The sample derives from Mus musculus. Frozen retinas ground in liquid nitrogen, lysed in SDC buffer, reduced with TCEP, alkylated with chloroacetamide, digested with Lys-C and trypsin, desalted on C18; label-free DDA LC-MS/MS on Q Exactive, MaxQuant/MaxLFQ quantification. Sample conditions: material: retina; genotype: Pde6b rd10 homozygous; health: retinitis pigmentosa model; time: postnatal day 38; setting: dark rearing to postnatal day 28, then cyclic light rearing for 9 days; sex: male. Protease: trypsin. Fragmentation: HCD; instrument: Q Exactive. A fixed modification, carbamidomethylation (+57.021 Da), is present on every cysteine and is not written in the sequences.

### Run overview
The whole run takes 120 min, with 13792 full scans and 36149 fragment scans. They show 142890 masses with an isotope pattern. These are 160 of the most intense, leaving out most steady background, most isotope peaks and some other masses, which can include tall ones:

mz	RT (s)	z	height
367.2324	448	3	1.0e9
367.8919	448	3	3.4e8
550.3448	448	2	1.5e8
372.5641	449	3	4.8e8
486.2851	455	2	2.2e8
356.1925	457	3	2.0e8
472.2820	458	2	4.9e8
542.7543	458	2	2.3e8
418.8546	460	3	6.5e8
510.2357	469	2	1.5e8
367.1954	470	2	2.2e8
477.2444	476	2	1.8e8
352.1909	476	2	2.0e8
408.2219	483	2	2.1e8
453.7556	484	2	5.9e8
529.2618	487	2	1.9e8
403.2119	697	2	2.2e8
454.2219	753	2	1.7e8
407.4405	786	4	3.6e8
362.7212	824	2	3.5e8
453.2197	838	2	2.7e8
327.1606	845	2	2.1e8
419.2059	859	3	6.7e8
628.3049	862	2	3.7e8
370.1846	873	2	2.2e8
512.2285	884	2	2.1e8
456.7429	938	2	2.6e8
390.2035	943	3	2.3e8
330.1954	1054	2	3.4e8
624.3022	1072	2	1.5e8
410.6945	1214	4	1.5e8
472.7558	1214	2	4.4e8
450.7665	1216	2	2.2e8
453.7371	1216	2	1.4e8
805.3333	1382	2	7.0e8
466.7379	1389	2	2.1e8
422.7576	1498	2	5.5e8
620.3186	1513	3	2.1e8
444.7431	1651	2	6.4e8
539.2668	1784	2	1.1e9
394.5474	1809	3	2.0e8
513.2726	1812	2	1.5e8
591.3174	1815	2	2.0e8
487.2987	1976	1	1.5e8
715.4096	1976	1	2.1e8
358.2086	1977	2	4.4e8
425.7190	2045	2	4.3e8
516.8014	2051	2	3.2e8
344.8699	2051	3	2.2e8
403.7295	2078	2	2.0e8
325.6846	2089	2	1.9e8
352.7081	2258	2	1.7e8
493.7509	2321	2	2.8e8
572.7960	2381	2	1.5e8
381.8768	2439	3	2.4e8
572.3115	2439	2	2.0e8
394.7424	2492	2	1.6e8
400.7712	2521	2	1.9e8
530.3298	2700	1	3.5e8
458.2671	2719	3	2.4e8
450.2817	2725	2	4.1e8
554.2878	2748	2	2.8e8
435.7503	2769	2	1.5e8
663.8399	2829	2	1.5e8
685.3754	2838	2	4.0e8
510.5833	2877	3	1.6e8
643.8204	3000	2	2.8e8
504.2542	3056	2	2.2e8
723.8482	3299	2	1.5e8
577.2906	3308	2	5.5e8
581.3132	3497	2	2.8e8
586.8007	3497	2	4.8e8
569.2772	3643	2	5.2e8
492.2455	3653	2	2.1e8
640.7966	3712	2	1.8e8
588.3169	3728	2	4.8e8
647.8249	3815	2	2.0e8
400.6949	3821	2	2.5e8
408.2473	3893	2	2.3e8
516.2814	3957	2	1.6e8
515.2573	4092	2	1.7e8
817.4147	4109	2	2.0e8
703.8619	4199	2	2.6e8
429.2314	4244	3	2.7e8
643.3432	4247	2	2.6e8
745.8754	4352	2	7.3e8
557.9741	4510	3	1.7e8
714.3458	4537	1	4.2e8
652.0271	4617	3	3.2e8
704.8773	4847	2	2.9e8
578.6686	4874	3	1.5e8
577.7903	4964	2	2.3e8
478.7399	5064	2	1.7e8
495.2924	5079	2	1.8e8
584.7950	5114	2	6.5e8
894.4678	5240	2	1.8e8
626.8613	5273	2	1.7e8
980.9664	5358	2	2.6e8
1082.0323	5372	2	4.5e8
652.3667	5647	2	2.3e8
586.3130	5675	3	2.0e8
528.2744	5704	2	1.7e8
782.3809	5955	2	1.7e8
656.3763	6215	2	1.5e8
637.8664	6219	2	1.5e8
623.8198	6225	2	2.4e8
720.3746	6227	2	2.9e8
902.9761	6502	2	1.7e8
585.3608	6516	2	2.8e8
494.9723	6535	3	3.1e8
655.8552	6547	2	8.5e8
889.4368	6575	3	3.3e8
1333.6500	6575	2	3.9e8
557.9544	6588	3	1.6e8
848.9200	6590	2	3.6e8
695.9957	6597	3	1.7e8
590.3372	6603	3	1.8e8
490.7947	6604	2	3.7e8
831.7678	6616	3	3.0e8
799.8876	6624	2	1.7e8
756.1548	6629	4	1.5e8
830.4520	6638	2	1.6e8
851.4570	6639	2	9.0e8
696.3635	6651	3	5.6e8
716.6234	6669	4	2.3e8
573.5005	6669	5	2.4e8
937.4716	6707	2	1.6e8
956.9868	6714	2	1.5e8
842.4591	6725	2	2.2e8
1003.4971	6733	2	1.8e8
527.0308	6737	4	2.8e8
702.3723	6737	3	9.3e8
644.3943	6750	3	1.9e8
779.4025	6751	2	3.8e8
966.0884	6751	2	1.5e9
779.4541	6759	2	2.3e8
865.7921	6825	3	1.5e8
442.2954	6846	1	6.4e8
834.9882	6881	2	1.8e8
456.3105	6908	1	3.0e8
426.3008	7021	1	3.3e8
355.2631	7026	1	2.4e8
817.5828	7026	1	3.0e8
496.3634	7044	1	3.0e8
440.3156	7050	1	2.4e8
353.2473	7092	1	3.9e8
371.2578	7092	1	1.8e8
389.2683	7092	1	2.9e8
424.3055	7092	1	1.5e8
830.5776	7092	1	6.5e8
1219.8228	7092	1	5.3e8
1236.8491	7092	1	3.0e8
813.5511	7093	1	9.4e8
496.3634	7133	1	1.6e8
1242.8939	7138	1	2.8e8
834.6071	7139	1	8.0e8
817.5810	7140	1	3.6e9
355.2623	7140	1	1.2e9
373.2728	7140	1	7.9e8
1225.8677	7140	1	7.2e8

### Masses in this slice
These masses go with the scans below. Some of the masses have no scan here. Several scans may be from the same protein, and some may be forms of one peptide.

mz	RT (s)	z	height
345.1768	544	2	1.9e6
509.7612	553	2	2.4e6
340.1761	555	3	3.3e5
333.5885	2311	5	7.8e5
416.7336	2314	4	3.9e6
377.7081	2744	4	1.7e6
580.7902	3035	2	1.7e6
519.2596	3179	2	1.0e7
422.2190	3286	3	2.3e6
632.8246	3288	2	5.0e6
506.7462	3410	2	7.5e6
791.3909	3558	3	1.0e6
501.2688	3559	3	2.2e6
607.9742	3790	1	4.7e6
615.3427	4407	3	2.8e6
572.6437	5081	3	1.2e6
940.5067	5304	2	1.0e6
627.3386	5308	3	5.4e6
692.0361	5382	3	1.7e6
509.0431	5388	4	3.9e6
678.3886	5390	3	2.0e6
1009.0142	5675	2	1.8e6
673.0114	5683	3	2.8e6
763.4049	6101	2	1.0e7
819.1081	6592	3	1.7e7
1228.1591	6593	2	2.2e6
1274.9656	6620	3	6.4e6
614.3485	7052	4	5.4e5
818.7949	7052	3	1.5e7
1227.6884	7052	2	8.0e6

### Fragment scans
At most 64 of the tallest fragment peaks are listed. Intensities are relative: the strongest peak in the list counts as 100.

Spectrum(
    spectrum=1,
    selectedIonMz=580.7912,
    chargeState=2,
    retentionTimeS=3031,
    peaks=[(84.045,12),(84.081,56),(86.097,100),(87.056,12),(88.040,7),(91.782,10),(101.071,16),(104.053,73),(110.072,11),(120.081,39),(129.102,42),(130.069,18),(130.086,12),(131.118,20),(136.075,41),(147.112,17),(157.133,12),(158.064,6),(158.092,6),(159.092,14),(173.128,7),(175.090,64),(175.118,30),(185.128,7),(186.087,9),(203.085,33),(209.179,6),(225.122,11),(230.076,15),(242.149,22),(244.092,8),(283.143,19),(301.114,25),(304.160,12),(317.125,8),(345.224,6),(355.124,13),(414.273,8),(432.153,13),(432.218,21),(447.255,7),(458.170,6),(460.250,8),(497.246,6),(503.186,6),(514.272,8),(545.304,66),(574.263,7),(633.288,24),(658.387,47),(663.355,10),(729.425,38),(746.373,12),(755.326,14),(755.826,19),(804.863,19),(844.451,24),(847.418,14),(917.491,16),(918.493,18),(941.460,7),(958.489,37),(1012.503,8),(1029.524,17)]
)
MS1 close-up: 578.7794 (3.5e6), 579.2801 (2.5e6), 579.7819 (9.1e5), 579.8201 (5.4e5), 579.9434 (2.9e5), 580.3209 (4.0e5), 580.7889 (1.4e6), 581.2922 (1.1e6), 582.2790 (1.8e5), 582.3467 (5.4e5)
Matched peaks: 175.118 [y(1)+ +R] | 304.160 [y(2)+ +E] | 432.218 [y(3)+ +Q] | 545.304 [y(4)+ +L] | 658.387 [y(5)+ +I] | 729.425 [y(6)+ +A] | 844.451 [y(7)+ +D] | 958.489 [y(8)+ +N] | 1029.524 [y(9)+ +A] | 203.085 [b(2)+ +MA] | 317.125 [b(3)+ +N] | 432.153 [b(4)+ +D] | 503.186 [b(5)+ +A] | 158.092 [y(1)-NH3+] | 941.460 [y(8)-NH3+] | 1012.503 [y(9)-NH3+] | 175.090 [a(2)+] | 157.133 [internal-AI-CO] | 185.128 [internal-AI] | 186.087 [internal-AN] | 230.076 [internal-ND] | 242.149 [internal-LQ] | 301.114 [internal-AND] | 84.045 [imm(E-H2O)] | 86.097 [imm(L/I)] | 87.056 [imm(N)] | 88.040 [imm(D)] | 101.071 [imm(Q)] | 104.053 [imm(M)]
Rank 1: MANDAILQER
Probability correct: 99%
Competing matches: none in contention

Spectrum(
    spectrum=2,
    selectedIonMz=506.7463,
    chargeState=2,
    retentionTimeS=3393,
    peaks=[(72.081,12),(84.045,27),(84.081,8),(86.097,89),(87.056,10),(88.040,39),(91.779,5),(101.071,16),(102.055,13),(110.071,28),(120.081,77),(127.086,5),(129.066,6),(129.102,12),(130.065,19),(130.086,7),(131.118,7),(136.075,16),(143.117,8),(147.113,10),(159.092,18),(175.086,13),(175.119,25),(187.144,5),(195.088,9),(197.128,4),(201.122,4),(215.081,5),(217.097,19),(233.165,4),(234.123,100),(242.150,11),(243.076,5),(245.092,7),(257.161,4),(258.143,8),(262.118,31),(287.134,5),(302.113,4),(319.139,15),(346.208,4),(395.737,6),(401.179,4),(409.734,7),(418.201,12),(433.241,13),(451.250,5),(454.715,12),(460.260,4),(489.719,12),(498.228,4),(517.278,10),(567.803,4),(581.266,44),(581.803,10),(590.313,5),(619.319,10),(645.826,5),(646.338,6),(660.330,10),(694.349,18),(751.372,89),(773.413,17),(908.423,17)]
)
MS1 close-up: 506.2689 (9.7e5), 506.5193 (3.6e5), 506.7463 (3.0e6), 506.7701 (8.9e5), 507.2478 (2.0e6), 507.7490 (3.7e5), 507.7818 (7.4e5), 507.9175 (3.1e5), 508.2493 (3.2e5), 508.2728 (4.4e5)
Matched peaks: 175.119 [y(1)+ +R] | 418.201 [y(3)+ +NE] | 581.266 [y(4)+ +Y] | 694.349 [y(5)+ +L] | 751.372 [y(6)+ +G] | 262.118 [b(2)+ +NF] | 319.139 [b(3)+ +G] | 287.134 [y(2)-NH3+] | 401.179 [y(3)-NH3+] | 245.092 [b(2)-NH3+] | 302.113 [b(3)-NH3+] | 87.056 [a(1)+] | 234.123 [a(2)+] | 498.228 [parent-NH3++] | 84.045 [imm(E-H2O)] | 86.097 [imm(L/I)] | 102.055 [imm(E)] | 120.081 [imm(F)] | 136.075 [imm(Y)]
Rank 1: NFGLYNER
Probability correct: 99%
Competing matches: none in contention

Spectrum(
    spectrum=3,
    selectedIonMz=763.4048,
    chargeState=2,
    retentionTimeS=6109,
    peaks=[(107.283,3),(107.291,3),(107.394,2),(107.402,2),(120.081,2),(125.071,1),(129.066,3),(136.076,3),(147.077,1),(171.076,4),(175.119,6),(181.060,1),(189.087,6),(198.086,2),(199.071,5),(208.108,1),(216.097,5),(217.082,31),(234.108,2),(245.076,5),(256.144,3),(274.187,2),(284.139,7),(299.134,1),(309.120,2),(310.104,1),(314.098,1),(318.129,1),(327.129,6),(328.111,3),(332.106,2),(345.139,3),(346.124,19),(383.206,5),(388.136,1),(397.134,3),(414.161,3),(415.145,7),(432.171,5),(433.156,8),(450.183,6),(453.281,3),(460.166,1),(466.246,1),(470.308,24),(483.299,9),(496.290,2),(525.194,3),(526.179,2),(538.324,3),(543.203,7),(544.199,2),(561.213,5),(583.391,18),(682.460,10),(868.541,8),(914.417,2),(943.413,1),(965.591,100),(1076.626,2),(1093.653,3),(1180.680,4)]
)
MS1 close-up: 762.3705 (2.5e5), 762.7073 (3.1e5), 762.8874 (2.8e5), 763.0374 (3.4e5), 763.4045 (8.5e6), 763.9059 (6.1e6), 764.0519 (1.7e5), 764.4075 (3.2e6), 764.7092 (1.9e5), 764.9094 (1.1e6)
Matched peaks: 175.119 [y(1)+ +R] | 274.187 [y(2)+ +V] | 470.308 [y(4)+ +PV] | 583.391 [y(5)+ +L] | 682.460 [y(6)+ +V] | 868.541 [y(7)+ +W] | 965.591 [y(8)+ +P] | 483.299 [y(8)++] | 1093.653 [y(9)+ +Q] | 1180.680 [y(10)+ +S] | 217.082 [b(2)+ +TD] | 346.124 [b(3)+ +E] | 433.156 [b(4)+ +S] | 561.213 [b(5)+ +Q] | 943.413 [b(8)+ +PWV] | 453.281 [y(4)-NH3+] | 1076.626 [y(9)-NH3+] | 199.071 [b(2)-H2O+] | 328.111 [b(3)-H2O+] | 415.145 [b(4)-H2O+] | 543.203 [b(5)-H2O+] | 189.087 [a(2)+] | 318.129 [a(3)+] | 198.086 [internal-SQ-H2O] | 216.097 [internal-SQ] | 245.076 [internal-DE] | 256.144 [internal-PW-CO] | 284.139 [internal-PW] | 314.098 [internal-DES-H2O] | 327.129 [internal-ESQ-H2O] | 332.106 [internal-DES] | 345.139 [internal-ESQ] | 383.206 [internal-PWV] | 460.166 [internal-DESQ] | 496.290 [internal-PWVL]
Rank 1: TDESQPWVLPVVR
Probability correct: 99%
Competing matches: none in contention

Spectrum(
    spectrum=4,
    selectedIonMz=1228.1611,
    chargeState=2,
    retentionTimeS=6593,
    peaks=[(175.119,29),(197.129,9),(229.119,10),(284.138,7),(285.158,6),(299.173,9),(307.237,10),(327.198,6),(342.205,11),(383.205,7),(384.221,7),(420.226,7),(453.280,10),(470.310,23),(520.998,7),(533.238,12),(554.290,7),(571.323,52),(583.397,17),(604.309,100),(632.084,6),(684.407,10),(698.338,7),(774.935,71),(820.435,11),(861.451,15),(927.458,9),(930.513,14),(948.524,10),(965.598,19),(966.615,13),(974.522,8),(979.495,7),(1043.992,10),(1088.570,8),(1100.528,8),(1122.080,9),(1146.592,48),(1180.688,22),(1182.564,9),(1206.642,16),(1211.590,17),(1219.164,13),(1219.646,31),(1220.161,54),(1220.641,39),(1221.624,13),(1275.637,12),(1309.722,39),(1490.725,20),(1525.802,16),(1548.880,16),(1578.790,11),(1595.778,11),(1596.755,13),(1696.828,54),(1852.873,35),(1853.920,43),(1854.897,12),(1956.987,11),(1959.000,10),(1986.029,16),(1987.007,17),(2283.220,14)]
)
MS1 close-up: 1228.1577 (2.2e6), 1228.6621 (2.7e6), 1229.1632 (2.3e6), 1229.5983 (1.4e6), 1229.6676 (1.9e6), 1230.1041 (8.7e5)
Compared with scan 3, the neutral mass is about 929.51 Da heavier. Recurring here: that scan's y(1)+, y(4)+, y(5)+, y(8)+ and y(10)+. Shifted by that mass: scan 3's b(2)+ to 1146.592 (b(11)+ here), b(3)+ to 1275.637 (b(12)+ here), b(5)+ to 1490.725 (b(14)+ here).
Matched peaks: 175.119 [y(1)+ +R] | 470.310 [y(4)+ +PVV] | 583.397 [y(5)+ +L] | 965.598 [y(8)+ +PWV] | 1180.688 [y(10)+ +SQ] | 1309.722 [y(11)+ +E] | 1525.802 [y(13)+ +TD] | 327.198 [b(3)+ +VNL] | 384.221 [b(4)+ +G] | 930.513 [b(9)+] | 1146.592 [b(11)+ +TD] | 1275.637 [b(12)+ +E] | 1490.725 [b(14)+ +SQ] | 1986.029 [b(18)+] | 453.280 [y(4)-NH3+] | 1854.897 [b(17)-H2O+] | 1219.164 [parent-H2O++] | 1219.646 [parent-NH3++] | 285.158 [internal-NLG]
Rank 1: VNLGVGAYRTDESQPWVLPVVR
Probability correct: 90%
Competing matches: none in contention

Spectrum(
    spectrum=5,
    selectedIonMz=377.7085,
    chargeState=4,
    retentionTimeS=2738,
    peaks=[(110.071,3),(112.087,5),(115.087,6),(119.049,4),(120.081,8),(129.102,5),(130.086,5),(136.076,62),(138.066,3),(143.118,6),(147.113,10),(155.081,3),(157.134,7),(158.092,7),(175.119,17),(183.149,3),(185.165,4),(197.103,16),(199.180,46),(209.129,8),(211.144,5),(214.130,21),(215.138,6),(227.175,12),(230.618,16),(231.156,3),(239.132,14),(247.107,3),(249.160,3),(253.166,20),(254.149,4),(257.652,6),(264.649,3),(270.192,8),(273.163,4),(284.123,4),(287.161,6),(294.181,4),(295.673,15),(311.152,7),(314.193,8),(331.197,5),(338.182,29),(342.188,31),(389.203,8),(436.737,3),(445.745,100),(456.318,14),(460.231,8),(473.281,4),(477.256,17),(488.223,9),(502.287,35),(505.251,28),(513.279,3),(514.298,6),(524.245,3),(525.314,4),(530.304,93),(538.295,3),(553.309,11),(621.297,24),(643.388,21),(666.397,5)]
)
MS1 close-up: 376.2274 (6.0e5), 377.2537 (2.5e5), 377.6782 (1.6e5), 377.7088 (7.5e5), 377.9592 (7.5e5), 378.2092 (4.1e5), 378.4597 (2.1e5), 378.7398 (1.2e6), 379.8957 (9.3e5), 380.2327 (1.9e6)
Matched peaks: 175.119 [y(1)+ +R] | 338.182 [y(2)+ +Y] | 524.245 [y(4)+ +GE] | 621.297 [y(5)+ +P] | 311.152 [y(5)++] | 389.203 [y(6)++ +R] | 445.745 [y(7)++ +L] | 502.287 [y(8)++ +L] | 214.130 [b(2)+ +GR] | 342.188 [b(3)+ +Q] | 505.251 [b(4)+ +Y] | 158.092 [y(1)-NH3+] | 436.737 [y(7)-H2O++] | 197.103 [b(2)-NH3+] | 488.223 [b(4)-NH3+] | 314.193 [a(3)+] | 477.256 [a(4)+] | 155.081 [internal-PG] | 199.180 [internal-LL-CO] | 227.175 [internal-LL] | 270.192 [internal-LR] | 284.123 [internal-PGE] | 112.087 [imm(R-NH3)] | 136.076 [imm(Y)]
Rank 1: GRQYLLRPGEYR
Probability correct: 99%
Competing matches: none in contention

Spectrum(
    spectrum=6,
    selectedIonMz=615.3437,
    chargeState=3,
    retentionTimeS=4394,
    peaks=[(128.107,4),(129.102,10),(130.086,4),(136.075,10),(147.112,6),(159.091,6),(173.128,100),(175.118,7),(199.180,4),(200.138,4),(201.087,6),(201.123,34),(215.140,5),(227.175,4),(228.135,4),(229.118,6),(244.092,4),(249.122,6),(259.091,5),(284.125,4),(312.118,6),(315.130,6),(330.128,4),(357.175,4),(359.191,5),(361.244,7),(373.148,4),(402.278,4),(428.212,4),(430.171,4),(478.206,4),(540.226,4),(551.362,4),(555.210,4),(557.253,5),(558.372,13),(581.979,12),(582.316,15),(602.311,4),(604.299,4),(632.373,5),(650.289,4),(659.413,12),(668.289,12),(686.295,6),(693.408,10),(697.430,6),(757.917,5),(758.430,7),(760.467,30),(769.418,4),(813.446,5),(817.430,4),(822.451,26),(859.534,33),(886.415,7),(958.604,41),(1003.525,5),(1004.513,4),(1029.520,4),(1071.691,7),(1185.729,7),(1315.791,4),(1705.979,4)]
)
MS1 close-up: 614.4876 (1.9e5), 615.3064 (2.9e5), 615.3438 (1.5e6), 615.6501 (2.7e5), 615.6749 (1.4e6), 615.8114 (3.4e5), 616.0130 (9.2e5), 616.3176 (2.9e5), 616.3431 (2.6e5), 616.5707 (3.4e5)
Matched peaks: 147.112 [y(1)+ +K] | 402.278 [y(3)+ +VR] | 558.372 [y(5)+ +GV] | 659.413 [y(6)+ +T] | 760.467 [y(7)+ +T] | 859.534 [y(8)+ +V] | 958.604 [y(9)+ +V] | 1071.691 [y(10)+ +I] | 1185.729 [y(11)+ +N] | 693.408 [y(13)++ +AE] | 822.451 [y(15)++ +EE] | 201.123 [b(2)+ +TV] | 886.415 [b(8)+] | 129.102 [y(1)-H2O+] | 130.086 [y(1)-NH3+] | 813.446 [y(15)-H2O++] | 173.128 [a(2)+] | 200.138 [internal-NI-CO] | 201.087 [internal-EA] | 228.135 [internal-NI] | 229.118 [internal-VE] | 244.092 [internal-EN] | 259.091 [internal-EE] | 312.118 [internal-EEA-H2O] | 315.130 [internal-AEN] | 330.128 [internal-EEA] | 357.175 [internal-ENI] | 359.191 [internal-VTTG] | 428.212 [internal-AENI]
Rank 1: TVEEAENIVVTTGVVRK
Probability correct: 99%
Competing matches: none in contention

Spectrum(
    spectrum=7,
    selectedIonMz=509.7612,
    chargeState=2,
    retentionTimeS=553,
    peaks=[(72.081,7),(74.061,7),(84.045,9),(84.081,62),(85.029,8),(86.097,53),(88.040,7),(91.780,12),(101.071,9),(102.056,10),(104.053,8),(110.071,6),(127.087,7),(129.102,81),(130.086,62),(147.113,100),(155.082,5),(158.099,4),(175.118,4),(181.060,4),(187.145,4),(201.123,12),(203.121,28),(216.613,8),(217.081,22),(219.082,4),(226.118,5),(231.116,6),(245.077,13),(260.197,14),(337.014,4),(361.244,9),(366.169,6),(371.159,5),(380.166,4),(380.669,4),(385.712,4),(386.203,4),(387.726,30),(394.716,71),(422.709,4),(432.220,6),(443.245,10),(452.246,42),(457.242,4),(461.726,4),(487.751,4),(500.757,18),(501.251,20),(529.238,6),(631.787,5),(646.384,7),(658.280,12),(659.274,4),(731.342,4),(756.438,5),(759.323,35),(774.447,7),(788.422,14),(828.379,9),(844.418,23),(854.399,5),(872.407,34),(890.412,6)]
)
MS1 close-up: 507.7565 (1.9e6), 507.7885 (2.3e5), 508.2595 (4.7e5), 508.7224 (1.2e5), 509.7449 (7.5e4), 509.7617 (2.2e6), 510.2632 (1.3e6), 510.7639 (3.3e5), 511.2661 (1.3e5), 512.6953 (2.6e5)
Matched peaks: 147.113 [y(1)+ +K] | 260.197 [y(2)+ +L] | 361.244 [y(3)+ +T] | 646.384 [y(5)+ +RE] | 774.447 [y(6)+ +Q] | 387.726 [y(6)++] | 452.246 [y(7)++ +E] | 245.077 [b(2)+ +DE] | 529.238 [b(4)+ +QR] | 658.280 [b(5)+ +E] | 759.323 [b(6)+ +T] | 380.166 [b(6)++] | 872.407 [b(7)+ +L] | 129.102 [y(1)-H2O+] | 130.086 [y(1)-NH3+] | 756.438 [y(6)-H2O+] | 443.245 [y(7)-H2O++] | 371.159 [b(6)-H2O++] | 854.399 [b(7)-H2O+] | 88.040 [a(1)+] | 217.081 [a(2)+] | 844.418 [a(7)+] | 500.757 [parent-H2O++] | 501.251 [parent-NH3++] | 74.061 [imm(T)] | 84.045 [imm(E-H2O)] | 84.081 [imm(K-NH3)] | 86.097 [imm(L/I)] | 101.071 [imm(Q)] | 102.056 [imm(E)]
Rank 1: DEQRETLK
Probability correct: 99%
Competing matches: none in contention

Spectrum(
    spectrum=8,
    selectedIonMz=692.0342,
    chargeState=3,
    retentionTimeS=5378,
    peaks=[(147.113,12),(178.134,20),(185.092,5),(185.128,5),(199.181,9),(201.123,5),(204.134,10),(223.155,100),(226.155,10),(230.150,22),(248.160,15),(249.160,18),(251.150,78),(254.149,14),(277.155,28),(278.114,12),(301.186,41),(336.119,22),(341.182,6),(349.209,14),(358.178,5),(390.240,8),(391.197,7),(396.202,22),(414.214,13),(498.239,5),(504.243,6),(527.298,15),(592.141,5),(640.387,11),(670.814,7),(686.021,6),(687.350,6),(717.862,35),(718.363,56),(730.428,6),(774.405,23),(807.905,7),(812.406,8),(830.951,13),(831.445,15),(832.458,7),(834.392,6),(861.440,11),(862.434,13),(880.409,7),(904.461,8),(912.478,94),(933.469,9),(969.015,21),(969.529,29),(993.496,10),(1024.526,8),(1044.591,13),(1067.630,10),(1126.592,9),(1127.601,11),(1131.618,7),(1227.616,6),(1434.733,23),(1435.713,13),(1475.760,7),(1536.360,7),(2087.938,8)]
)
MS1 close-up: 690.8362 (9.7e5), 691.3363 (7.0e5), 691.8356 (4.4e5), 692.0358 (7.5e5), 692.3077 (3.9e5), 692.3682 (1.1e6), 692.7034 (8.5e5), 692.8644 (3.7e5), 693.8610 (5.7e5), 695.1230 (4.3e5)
Matched peaks: 147.113 [y(1)+ +K] | 248.160 [y(2)+ +T] | 349.209 [y(3)+ +T] | 1434.733 [y(13)+] | 717.862 [y(13)++] | 774.405 [y(14)++ +L] | 830.951 [y(15)++ +L] | 912.478 [y(16)++ +Y] | 969.015 [y(17)++ +I] | 251.150 [b(2)+ +HI] | 414.214 [b(3)+ +Y] | 527.298 [b(4)+ +L] | 640.387 [b(5)+ +L] | 230.150 [y(2)-H2O+] | 396.202 [b(3)-H2O+] | 223.155 [a(2)+] | 185.092 [internal-PS] | 249.160 [internal-IY-CO] | 277.155 [internal-IY] | 390.240 [internal-IYL] | 718.363 [y(13)++ iso1]
Rank 1: HIYLLPSGRINMCGLTTK
Probability correct: 90%
Competing matches: none in contention

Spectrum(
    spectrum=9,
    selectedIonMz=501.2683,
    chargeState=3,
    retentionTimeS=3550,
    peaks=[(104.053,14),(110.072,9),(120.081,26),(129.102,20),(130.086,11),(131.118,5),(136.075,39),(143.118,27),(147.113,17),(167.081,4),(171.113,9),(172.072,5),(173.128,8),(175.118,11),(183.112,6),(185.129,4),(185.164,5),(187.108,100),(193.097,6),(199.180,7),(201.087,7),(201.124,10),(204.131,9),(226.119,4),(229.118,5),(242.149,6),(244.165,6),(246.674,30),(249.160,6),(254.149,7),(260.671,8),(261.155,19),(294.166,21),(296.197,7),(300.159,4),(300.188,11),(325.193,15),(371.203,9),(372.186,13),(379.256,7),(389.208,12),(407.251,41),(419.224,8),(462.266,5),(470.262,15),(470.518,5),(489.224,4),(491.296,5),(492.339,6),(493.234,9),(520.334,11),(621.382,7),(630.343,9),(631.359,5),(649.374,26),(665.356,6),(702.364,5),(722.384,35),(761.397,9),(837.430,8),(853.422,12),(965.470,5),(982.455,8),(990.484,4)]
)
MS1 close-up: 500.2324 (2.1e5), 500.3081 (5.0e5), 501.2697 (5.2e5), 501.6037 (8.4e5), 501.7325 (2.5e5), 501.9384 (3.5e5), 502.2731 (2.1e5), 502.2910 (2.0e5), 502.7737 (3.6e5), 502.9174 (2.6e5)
Matched peaks: 147.113 [y(1)+ +K] | 204.131 [y(2)+ +G] | 261.155 [y(3)+ +G] | 389.208 [y(4)+ +Q] | 665.356 [y(6)+ +YL] | 722.384 [y(7)+ +G] | 853.422 [y(8)+ +M] | 982.455 [y(9)+ +E] | 294.166 [b(2)+ +RH] | 407.251 [b(3)+ +L] | 520.334 [b(4)+ +I] | 260.671 [b(4)++] | 649.374 [b(5)+ +E] | 325.193 [b(5)++] | 837.430 [b(7)+ +MG] | 419.224 [b(7)++] | 129.102 [y(1)-H2O+] | 130.086 [y(1)-NH3+] | 187.108 [y(2)-NH3+] | 371.203 [y(4)-H2O+] | 372.186 [y(4)-NH3+] | 631.359 [b(5)-H2O+] | 379.256 [a(3)+] | 492.339 [a(4)+] | 621.382 [a(5)+] | 242.149 [internal-LQ] | 104.053 [imm(M)] | 110.072 [imm(H)] | 136.075 [imm(Y)]
Rank 1: RHLIEMGYLQGGK
Probability correct: 99%
Competing matches: none in contention

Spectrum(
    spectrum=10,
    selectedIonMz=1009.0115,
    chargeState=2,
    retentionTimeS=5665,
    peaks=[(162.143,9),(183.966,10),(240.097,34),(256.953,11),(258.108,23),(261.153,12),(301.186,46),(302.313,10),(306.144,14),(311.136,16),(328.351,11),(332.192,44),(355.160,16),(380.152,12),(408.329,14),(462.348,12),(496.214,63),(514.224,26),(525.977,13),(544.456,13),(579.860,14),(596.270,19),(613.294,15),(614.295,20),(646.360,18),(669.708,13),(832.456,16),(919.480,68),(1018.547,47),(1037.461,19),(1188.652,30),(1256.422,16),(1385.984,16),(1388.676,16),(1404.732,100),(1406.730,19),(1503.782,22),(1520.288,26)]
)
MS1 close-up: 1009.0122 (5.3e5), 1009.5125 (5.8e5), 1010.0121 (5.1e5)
Matched peaks: 261.153 [y(2)+ +NK] | 332.192 [y(3)+ +A] | 646.360 [y(6)+ +NTV] | 832.456 [y(8)+ +SV] | 919.480 [y(9)+ +S] | 1018.547 [y(10)+ +V] | 1188.652 [y(12)+ +AV] | 1404.732 [y(14)+ +SE] | 1503.782 [y(15)+ +V] | 258.108 [b(2)+ +EQ] | 514.224 [b(5)+ +ANA] | 613.294 [b(6)+ +V] | 240.097 [b(2)-H2O+] | 311.136 [b(3)-H2O+] | 496.214 [b(5)-H2O+] | 596.270 [b(6)-NH3+]
Rank 1: EQANAVSEAVVSSVNTVANK
Probability correct: 99%
Competing matches: none in contention

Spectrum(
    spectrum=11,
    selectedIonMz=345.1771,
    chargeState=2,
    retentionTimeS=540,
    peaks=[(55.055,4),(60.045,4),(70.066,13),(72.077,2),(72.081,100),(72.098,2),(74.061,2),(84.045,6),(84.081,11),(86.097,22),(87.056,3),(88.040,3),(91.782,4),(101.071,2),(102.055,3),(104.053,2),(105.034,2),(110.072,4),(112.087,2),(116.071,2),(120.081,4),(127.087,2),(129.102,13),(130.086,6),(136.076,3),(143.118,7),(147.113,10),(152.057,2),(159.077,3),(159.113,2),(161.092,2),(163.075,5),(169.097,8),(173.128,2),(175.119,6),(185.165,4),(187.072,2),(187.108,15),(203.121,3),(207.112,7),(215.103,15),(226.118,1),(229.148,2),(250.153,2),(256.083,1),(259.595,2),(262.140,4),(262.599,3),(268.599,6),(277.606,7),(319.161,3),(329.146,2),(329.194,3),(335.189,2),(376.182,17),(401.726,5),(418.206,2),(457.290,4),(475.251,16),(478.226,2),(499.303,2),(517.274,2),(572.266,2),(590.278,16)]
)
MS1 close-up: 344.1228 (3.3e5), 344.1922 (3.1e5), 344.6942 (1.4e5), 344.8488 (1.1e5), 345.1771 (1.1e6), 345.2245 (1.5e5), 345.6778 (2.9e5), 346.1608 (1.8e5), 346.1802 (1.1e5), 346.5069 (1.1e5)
Matched peaks: 147.113 [y(1)+ +K] | 262.140 [y(2)+ +D] | 319.161 [y(3)+ +G] | 376.182 [y(4)+ +G] | 475.251 [y(5)+ +V] | 590.278 [y(6)+ +D] | 215.103 [b(2)+ +VD] | 129.102 [y(1)-H2O+] | 130.086 [y(1)-NH3+] | 572.266 [y(6)-H2O+] | 187.108 [a(2)+] | 329.146 [internal-DVGG] | 72.081 [imm(V)] | 84.081 [imm(K-NH3)] | 88.040 [imm(D)]
Rank 1: VDVGGDK
Probability correct: 99%
Competing matches: none in contention

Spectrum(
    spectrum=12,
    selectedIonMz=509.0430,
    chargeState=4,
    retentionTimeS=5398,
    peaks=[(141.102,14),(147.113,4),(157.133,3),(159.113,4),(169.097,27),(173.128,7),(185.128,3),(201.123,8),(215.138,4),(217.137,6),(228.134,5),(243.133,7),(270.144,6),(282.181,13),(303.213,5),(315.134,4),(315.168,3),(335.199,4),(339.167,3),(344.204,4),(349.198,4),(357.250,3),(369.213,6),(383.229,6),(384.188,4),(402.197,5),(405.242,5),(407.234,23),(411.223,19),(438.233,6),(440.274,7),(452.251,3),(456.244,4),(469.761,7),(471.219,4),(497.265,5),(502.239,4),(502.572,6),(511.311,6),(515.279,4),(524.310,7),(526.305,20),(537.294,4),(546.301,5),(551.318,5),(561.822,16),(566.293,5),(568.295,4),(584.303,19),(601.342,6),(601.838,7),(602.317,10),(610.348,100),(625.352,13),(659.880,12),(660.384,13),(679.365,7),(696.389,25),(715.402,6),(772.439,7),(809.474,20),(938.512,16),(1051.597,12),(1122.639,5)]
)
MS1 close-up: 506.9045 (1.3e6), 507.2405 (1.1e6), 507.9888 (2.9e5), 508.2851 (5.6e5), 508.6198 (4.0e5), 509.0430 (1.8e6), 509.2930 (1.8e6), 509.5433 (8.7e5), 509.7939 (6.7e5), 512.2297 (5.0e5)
Matched peaks: 147.113 [y(1)+ +K] | 303.213 [y(2)+ +R] | 440.274 [y(3)+ +H] | 511.311 [y(4)+ +A] | 625.352 [y(5)+ +N] | 696.389 [y(6)+ +A] | 809.474 [y(7)+ +I] | 405.242 [y(7)++] | 938.512 [y(8)+ +E] | 469.761 [y(8)++] | 1051.597 [y(9)+ +L] | 526.305 [y(9)++] | 1122.639 [y(10)+ +A] | 561.822 [y(10)++] | 610.348 [y(11)++ +P] | 407.234 [y(11)+++] | 659.880 [y(12)++ +V] | 201.123 [b(2)+ +IS] | 515.279 [b(5)+ +SVQ] | 602.317 [b(6)+ +S] | 715.402 [b(7)+ +I] | 679.365 [y(6)-NH3+] | 601.342 [y(11)-H2O++] | 601.838 [y(11)-NH3++] | 270.144 [b(3)-H2O+] | 369.213 [b(4)-H2O+] | 497.265 [b(5)-H2O+] | 584.303 [b(6)-H2O+] | 173.128 [a(2)+] | 141.102 [internal-PA-CO] | 157.133 [internal-AL-CO] | 169.097 [internal-PA] | 185.128 [internal-AL] | 215.138 [internal-LE-CO] | 228.134 [internal-VQ] | 243.133 [internal-LE] | 282.181 [internal-PAL] | 315.168 [internal-SVQ] | 402.197 [internal-SSVQ] | 411.223 [internal-PALE] | 524.310 [internal-PALEI] | 660.384 [y(12)++ iso1]
Rank 1: ISSVQSIVPALEIANAHRK
Probability correct: 99%
Competing matches: none in contention

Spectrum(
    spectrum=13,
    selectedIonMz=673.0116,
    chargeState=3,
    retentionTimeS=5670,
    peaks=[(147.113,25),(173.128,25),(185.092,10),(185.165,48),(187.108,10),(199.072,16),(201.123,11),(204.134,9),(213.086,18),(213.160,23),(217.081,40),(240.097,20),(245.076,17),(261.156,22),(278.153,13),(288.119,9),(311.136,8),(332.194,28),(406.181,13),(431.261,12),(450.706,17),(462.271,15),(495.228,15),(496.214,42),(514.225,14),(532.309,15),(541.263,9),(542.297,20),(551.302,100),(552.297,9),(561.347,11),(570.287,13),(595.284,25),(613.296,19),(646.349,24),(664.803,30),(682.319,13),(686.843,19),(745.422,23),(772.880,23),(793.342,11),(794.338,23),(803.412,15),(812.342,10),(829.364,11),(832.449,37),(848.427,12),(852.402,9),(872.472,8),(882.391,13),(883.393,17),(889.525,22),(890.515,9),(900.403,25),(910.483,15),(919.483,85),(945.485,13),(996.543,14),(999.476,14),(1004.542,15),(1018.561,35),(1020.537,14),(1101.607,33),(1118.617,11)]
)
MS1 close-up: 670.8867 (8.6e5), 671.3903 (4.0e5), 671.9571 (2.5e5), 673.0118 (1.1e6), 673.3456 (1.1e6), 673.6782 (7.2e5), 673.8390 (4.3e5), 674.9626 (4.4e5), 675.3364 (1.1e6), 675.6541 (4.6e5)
The same neutral mass as scan 10, at another charge and at about the same time. Shared peaks include that scan's b(5)+, b(6)+, y(2)+, y(3)+, y(6)+, y(8)+, y(9)+ and y(10)+.
Matched peaks: 147.113 [y(1)+ +K] | 261.156 [y(2)+ +N] | 332.194 [y(3)+ +A] | 431.261 [y(4)+ +V] | 532.309 [y(5)+ +T] | 646.349 [y(6)+ +N] | 745.422 [y(7)+ +V] | 832.449 [y(8)+ +S] | 919.483 [y(9)+ +S] | 1018.561 [y(10)+ +V] | 514.225 [b(5)+] | 613.296 [b(6)+ +V] | 829.364 [b(8)+ +SE] | 900.403 [b(9)+ +A] | 999.476 [b(10)+ +V] | 240.097 [b(2)-H2O+] | 311.136 [b(3)-H2O+] | 496.214 [b(5)-H2O+] | 595.284 [b(6)-H2O+] | 682.319 [b(7)-H2O+] | 812.342 [b(8)-NH3+] | 882.391 [b(9)-H2O+] | 173.128 [internal-TV-CO] | 187.108 [internal-VS] | 199.072 [internal-SE-H2O] | 201.123 [internal-TV] | 217.081 [internal-SE] | 288.119 [internal-SEA]
Rank 1: EQANAVSEAVVSSVNTVANK
Probability correct: 99%
Competing matches: none in contention

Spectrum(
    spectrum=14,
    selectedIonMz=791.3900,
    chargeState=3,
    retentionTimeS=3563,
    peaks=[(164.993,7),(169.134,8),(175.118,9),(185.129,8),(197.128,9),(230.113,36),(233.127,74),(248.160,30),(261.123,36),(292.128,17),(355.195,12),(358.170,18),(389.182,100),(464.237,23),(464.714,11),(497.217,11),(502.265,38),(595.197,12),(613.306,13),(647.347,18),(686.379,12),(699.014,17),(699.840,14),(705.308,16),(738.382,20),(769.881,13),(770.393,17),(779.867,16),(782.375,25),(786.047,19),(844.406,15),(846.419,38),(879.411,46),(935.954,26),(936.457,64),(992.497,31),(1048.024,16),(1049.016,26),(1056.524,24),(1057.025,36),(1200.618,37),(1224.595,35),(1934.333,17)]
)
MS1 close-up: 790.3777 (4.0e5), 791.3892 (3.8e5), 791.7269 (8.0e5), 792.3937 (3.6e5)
Matched peaks: 248.160 [y(2)+ +TK] | 464.237 [y(4)+ +SE] | 846.419 [y(8)+] | 1200.618 [y(11)+ +PEK] | 779.867 [y(14)++ +DNE] | 879.411 [y(16)++ +AQ] | 935.954 [y(17)++ +I] | 992.497 [y(18)++ +L] | 1056.524 [y(19)++ +Q] | 261.123 [b(2)+ +PY] | 389.182 [b(3)+ +Q] | 502.265 [b(4)+ +L] | 233.127 [a(2)+] | 169.134 [internal-PV-CO] | 185.129 [internal-IA] | 197.128 [internal-PV] | 292.128 [internal-YQ] | 355.195 [internal-PEK] | 1057.025 [y(19)++ iso1]
Rank 1: PYQLIAQDNEPEKPVADSETK
Probability correct: 99%
Competing matches: none in contention

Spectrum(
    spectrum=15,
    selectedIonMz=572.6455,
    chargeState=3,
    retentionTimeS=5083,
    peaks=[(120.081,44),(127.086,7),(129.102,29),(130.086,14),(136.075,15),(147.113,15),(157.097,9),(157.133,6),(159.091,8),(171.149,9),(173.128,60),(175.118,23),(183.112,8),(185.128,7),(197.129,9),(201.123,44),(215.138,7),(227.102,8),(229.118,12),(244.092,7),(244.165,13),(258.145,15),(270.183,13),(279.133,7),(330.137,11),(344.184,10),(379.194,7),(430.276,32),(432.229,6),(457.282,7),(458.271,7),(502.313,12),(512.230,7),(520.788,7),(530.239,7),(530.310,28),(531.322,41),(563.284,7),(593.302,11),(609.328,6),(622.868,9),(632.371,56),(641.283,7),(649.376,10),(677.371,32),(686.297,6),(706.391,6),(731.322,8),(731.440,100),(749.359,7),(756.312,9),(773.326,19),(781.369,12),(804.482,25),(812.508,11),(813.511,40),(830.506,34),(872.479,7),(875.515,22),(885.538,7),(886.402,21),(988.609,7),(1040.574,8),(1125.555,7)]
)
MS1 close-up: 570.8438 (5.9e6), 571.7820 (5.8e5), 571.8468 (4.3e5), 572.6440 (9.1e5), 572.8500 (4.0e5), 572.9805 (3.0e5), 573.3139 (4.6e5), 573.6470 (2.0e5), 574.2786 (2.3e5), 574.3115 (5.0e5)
Against scan 6, this peptide measures about 128.09 Da lighter. Recurring here: that scan's b(2)+ and b(8)+. Shifted by that mass: that scan's y(5)+ to 430.276 (y(4)+ here), y(6)+ to 531.322 (y(5)+ here), y(7)+ to 632.371 (y(6)+ here), y(8)+ to 731.440 (y(7)+ here), y(9)+ to 830.506 (y(8)+ here).
Matched peaks: 175.118 [y(1)+ +R] | 430.276 [y(4)+ +GVV] | 531.322 [y(5)+ +T] | 632.371 [y(6)+ +T] | 731.440 [y(7)+ +V] | 830.506 [y(8)+ +V] | 201.123 [b(2)+ +TV] | 530.239 [b(5)+ +EEA] | 773.326 [b(7)+ +EN] | 886.402 [b(8)+ +I] | 183.112 [b(2)-H2O+] | 512.230 [b(5)-H2O+] | 641.283 [b(6)-H2O+] | 173.128 [a(2)+] | 129.102 [internal-GV-CO] | 157.097 [internal-GV] | 229.118 [internal-VE] | 244.092 [internal-EN] | 258.145 [internal-TGV]
Rank 1: TVEEAENIVVTTGVVR
Probability correct: 99%
Competing matches: none in contention

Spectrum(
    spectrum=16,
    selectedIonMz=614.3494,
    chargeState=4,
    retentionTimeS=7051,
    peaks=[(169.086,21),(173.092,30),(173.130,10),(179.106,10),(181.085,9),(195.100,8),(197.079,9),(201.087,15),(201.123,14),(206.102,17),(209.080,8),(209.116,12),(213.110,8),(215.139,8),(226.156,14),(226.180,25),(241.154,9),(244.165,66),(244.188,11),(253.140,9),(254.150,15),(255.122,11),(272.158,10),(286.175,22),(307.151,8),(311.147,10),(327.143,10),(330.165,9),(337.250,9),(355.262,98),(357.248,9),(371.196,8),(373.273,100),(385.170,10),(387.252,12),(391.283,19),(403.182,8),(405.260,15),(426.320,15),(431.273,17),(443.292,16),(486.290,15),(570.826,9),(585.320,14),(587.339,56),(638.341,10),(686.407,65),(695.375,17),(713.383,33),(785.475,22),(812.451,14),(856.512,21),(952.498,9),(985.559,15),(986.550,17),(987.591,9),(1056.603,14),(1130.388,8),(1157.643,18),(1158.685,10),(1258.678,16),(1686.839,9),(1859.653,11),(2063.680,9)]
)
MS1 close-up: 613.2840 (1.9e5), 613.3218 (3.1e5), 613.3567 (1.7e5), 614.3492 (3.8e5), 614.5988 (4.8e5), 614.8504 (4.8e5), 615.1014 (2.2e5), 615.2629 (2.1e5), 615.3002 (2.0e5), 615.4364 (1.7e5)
Matched peaks: 244.165 [y(2)+ +PK] | 357.248 [y(3)+ +I] | 486.290 [y(4)+ +E] | 587.339 [y(5)+ +T] | 686.407 [y(6)+ +V] | 785.475 [y(7)+ +V] | 856.512 [y(8)+ +A] | 985.559 [y(9)+ +E] | 1056.603 [y(10)+ +A] | 1157.643 [y(11)+ +T] | 1258.678 [y(12)+ +T] | 173.092 [b(2)+ +TA] | 286.175 [b(3)+ +L] | 585.320 [b(6)+ +LDA] | 713.383 [b(8)+ +AG] | 812.451 [b(9)+ +V] | 226.156 [y(2)-H2O+] | 638.341 [b(7)-H2O+] | 695.375 [b(8)-H2O+] | 952.498 [b(11)-H2O+] | 254.150 [internal-ASL-H2O] | 272.158 [internal-ASL] | 330.165 [internal-VTE] | 403.182 [internal-TTAE]
Rank 1: TALLDAAGVASLLTTAEAVVTEIPK
Probability correct: 99%
Competing matches: none in contention

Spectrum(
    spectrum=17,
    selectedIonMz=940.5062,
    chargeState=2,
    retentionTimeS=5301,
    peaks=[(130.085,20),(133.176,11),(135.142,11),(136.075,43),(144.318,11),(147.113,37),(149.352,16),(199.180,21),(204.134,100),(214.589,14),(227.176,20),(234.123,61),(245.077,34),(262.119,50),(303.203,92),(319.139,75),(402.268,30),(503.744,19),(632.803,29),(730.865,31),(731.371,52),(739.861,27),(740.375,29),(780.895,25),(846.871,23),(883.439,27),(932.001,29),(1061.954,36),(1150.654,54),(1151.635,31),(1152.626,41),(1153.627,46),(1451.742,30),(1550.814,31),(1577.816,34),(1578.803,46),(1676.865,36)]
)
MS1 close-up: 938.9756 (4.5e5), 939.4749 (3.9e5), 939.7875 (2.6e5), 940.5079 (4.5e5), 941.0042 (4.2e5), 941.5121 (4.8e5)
Matched peaks: 147.113 [y(1)+ +K] | 204.134 [y(2)+ +G] | 303.203 [y(3)+ +V] | 402.268 [y(4)+ +V] | 262.119 [b(2)+ +NF] | 319.139 [b(3)+ +G] | 632.803 [b(11)++] | 739.861 [b(13)++ +LT] | 1577.816 [b(14)+ +V] | 1676.865 [b(15)+ +V] | 130.085 [y(1)-NH3+] | 730.865 [b(13)-H2O++] | 731.371 [b(13)-NH3++] | 780.895 [b(14)-NH3++] | 234.123 [a(2)+] | 932.001 [parent-NH3++] | 136.075 [imm(Y)]
Rank 1: NFGLYNERVGNLTVVGK
Probability correct: 90%
Competing matches: none in contention

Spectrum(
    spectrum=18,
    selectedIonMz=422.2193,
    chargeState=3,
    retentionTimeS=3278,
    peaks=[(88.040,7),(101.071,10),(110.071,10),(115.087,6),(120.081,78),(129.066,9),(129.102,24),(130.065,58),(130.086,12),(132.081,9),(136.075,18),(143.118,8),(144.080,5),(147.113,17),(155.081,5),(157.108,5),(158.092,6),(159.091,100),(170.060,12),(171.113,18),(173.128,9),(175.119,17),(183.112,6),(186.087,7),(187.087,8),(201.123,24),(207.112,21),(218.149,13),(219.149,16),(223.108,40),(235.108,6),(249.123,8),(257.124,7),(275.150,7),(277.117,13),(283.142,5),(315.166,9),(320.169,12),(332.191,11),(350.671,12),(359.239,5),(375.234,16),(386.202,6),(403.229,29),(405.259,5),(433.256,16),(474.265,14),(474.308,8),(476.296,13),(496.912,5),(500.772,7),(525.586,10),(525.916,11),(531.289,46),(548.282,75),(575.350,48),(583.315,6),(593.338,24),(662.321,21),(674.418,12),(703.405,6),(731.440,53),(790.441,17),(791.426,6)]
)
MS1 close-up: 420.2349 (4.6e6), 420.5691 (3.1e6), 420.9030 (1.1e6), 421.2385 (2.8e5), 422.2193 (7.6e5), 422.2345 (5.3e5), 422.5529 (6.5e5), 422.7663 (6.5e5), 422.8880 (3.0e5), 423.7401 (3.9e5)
Matched peaks: 147.113 [y(1)+ +K] | 218.149 [y(2)+ +A] | 332.191 [y(3)+ +N] | 403.229 [y(4)+ +A] | 474.265 [y(5)+ +A] | 531.289 [y(6)+ +G] | 320.169 [b(2)+ +RY] | 433.256 [b(3)+ +L] | 548.282 [b(4)+ +D] | 129.102 [y(1)-H2O+] | 130.086 [y(1)-NH3+] | 201.123 [y(2)-NH3+] | 315.166 [y(3)-NH3+] | 386.202 [y(4)-NH3+] | 350.671 [y(7)-NH3++] | 405.259 [a(3)+] | 257.124 [internal-AAN] | 88.040 [imm(D)] | 136.075 [imm(Y)] | 159.091 [imm(W)]
Rank 1: RYLDWGAANAK
Probability correct: 99%
Competing matches: none in contention
Looks chimeric with: IGVTVLSR (2+, m/z 422.77): 171.113 [b(2)+] | 175.119 [y(1)+] | 375.234 [y(3)+] | 575.350 [y(5)+] | 674.418 [y(6)+] | 731.440 [y(7)+]

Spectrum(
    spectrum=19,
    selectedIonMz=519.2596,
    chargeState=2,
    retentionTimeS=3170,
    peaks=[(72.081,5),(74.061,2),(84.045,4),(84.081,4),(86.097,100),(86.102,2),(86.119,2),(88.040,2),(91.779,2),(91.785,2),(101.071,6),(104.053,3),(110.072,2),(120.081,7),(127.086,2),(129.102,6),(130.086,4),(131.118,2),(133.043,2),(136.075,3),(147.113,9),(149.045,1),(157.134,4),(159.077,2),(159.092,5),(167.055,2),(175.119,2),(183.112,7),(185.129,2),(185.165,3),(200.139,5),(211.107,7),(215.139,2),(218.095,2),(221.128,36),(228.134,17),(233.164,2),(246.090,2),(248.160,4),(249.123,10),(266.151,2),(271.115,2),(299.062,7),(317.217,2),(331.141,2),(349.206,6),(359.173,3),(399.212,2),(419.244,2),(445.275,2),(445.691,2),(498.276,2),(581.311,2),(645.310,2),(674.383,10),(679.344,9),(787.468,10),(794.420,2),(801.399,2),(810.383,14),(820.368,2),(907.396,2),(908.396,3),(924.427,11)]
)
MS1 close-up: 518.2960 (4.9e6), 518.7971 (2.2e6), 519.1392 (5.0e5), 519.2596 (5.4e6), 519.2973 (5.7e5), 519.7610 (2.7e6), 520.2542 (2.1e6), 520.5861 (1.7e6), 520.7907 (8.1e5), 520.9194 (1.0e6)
Compared with scan 8, the neutral mass is about 1036.58 Da lighter. The peaks in common include scan 8's y(1)+, y(2)+ and y(3)+.
Matched peaks: 147.113 [y(1)+ +K] | 248.160 [y(2)+ +T] | 349.206 [y(3)+ +T] | 679.344 [y(6)+ +CGL] | 810.383 [y(7)+ +M] | 924.427 [y(8)+ +N] | 228.134 [b(2)+ +IN] | 359.173 [b(3)+ +M] | 129.102 [y(1)-H2O+] | 130.086 [y(1)-NH3+] | 907.396 [y(8)-NH3+] | 211.107 [b(2)-NH3+] | 200.139 [a(2)+] | 215.139 [internal-LT] | 218.095 [internal-NM-CO] | 246.090 [internal-NM] | 331.141 [internal-CGL] | 74.061 [imm(T)] | 84.081 [imm(K-NH3)] | 86.097 [imm(L/I)] | 104.053 [imm(M)] | 133.043 [imm(C(cam))] | 908.396 [y(8)-NH3+ iso1]
Rank 1: INMCGLTTK
Probability correct: 99%
Competing matches: none in contention
Looks chimeric with: TFITQQGIK (2+, m/z 518.30): 249.123 [b(2)+] | 317.217 [y(3)+] | 445.275 [y(4)+] | 674.383 [y(6)+] | 787.468 [y(7)+]

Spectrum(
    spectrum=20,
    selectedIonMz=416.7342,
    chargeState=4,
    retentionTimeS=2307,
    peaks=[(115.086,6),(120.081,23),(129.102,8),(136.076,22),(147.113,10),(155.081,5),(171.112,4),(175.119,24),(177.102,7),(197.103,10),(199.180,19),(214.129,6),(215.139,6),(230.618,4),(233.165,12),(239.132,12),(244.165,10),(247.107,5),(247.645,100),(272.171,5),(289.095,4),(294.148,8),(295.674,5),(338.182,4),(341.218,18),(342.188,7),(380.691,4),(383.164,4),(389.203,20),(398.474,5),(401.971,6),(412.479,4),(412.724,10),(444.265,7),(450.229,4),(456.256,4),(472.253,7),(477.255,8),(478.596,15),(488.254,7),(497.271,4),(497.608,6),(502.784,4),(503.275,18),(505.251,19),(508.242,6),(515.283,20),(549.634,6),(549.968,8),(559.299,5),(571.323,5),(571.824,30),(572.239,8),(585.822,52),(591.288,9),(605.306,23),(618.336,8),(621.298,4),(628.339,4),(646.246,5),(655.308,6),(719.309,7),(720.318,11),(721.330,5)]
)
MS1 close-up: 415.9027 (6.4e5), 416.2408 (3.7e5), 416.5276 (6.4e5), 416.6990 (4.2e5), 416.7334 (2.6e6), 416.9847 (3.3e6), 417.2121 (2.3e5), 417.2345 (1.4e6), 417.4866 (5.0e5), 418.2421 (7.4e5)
Against scan 5, the neutral mass is about 156.10 Da heavier. The peaks in common include that scan's b(2)+, b(3)+, b(4)+ and y(1)+. Moved by the same mass, divided by the ion's charge: that scan's y(5)++ to 389.203 (y(6)++ here).
Matched peaks: 175.119 [y(1)+ +R] | 247.645 [y(3)++ +YR] | 389.203 [y(6)++ +PGE] | 214.129 [b(2)+ +GR] | 342.188 [b(3)+ +Q] | 505.251 [b(4)+ +Y] | 618.336 [b(5)+ +L] | 444.265 [b(7)++ +LR] | 585.822 [b(10)++ +PGE] | 497.271 [b(12)+++ +YR] | 477.255 [y(3)-NH3+] | 239.132 [y(3)-NH3++] | 380.691 [y(6)-NH3++] | 515.283 [y(8)-NH3++] | 571.824 [y(9)-NH3++] | 197.103 [b(2)-NH3+] | 412.479 [parent-NH3++++] | 155.081 [internal-PG] | 136.076 [imm(Y)] | 497.608 [b(12)+++ iso1]
Rank 1: GRQYLLRPGEYRR
Probability correct: 99%
Competing matches: none in contention

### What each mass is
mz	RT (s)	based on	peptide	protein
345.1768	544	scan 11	VDVGGDK	Cstb
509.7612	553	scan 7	DEQRETLK	Aars1
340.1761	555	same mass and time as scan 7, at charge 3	DEQRETLK	Aars1
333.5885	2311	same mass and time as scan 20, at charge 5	GRQYLLRPGEYRR	Crygb (or a close relative)
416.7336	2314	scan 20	GRQYLLRPGEYRR	Crygb (or a close relative)
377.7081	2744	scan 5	GRQYLLRPGEYR	Crygb (or a close relative)
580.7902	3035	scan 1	MANDAILQER	Ncoa5
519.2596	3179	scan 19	INMCGLTTK	Got1
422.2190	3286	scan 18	RYLDWGAANAK	Crygb
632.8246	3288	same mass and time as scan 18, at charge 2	RYLDWGAANAK	Crygb
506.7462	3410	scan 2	NFGLYNER	Got1
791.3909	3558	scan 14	PYQLIAQDNEPEKPVADSETK	Slc1a3
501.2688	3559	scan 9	RHLIEMGYLQGGK	Cmas
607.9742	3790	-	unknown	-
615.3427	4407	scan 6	TVEEAENIVVTTGVVRK	Sncg
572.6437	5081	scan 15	TVEEAENIVVTTGVVR	Sncg
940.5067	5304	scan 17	NFGLYNERVGNLTVVGK	Got1
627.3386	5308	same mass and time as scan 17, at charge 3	NFGLYNERVGNLTVVGK	Got1
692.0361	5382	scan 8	HIYLLPSGRINMCGLTTK	Got1
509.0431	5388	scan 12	ISSVQSIVPALEIANAHRK	Hspd1
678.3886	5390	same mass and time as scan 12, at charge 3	ISSVQSIVPALEIANAHRK	Hspd1
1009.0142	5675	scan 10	EQANAVSEAVVSSVNTVANK	Sncg
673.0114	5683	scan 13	EQANAVSEAVVSSVNTVANK	Sncg
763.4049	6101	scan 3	TDESQPWVLPVVR	Got1
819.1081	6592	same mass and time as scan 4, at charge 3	VNLGVGAYRTDESQPWVLPVVR	Got1
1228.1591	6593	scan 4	VNLGVGAYRTDESQPWVLPVVR	Got1
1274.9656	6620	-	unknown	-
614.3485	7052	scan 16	TALLDAAGVASLLTTAEAVVTEIPK	Hspd1
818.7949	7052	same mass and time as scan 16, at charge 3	TALLDAAGVASLLTTAEAVVTEIPK	Hspd1
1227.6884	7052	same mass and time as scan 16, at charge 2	TALLDAAGVASLLTTAEAVVTEIPK	Hspd1

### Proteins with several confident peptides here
- Scans 2, 3, 4, 8, 17 and 19: 6 peptides of Aspartate aminotransferase, cytoplasmic (Got1, P05201). These scans cover residues 34-55, 260-276 and 379-396 of its 413 residues.
- Scans 5, 18 and 20: 3 peptides of Gamma-crystallin B (Crygb, P04344). These scans cover residues 142-164 of its 175 residues. 2 of the peptides could also come from a close relative.
- Scans 6, 10, 13 and 15: 3 peptides of Gamma-synuclein (Sncg, Q9Z0F7). These scans cover residues 61-97 of its 123 residues.
- Scans 12 and 16: 2 peptides of 60 kDa heat shock protein, mitochondrial (Hspd1, P63038). These scans cover residues 251-269 and 527-551 of its 573 residues.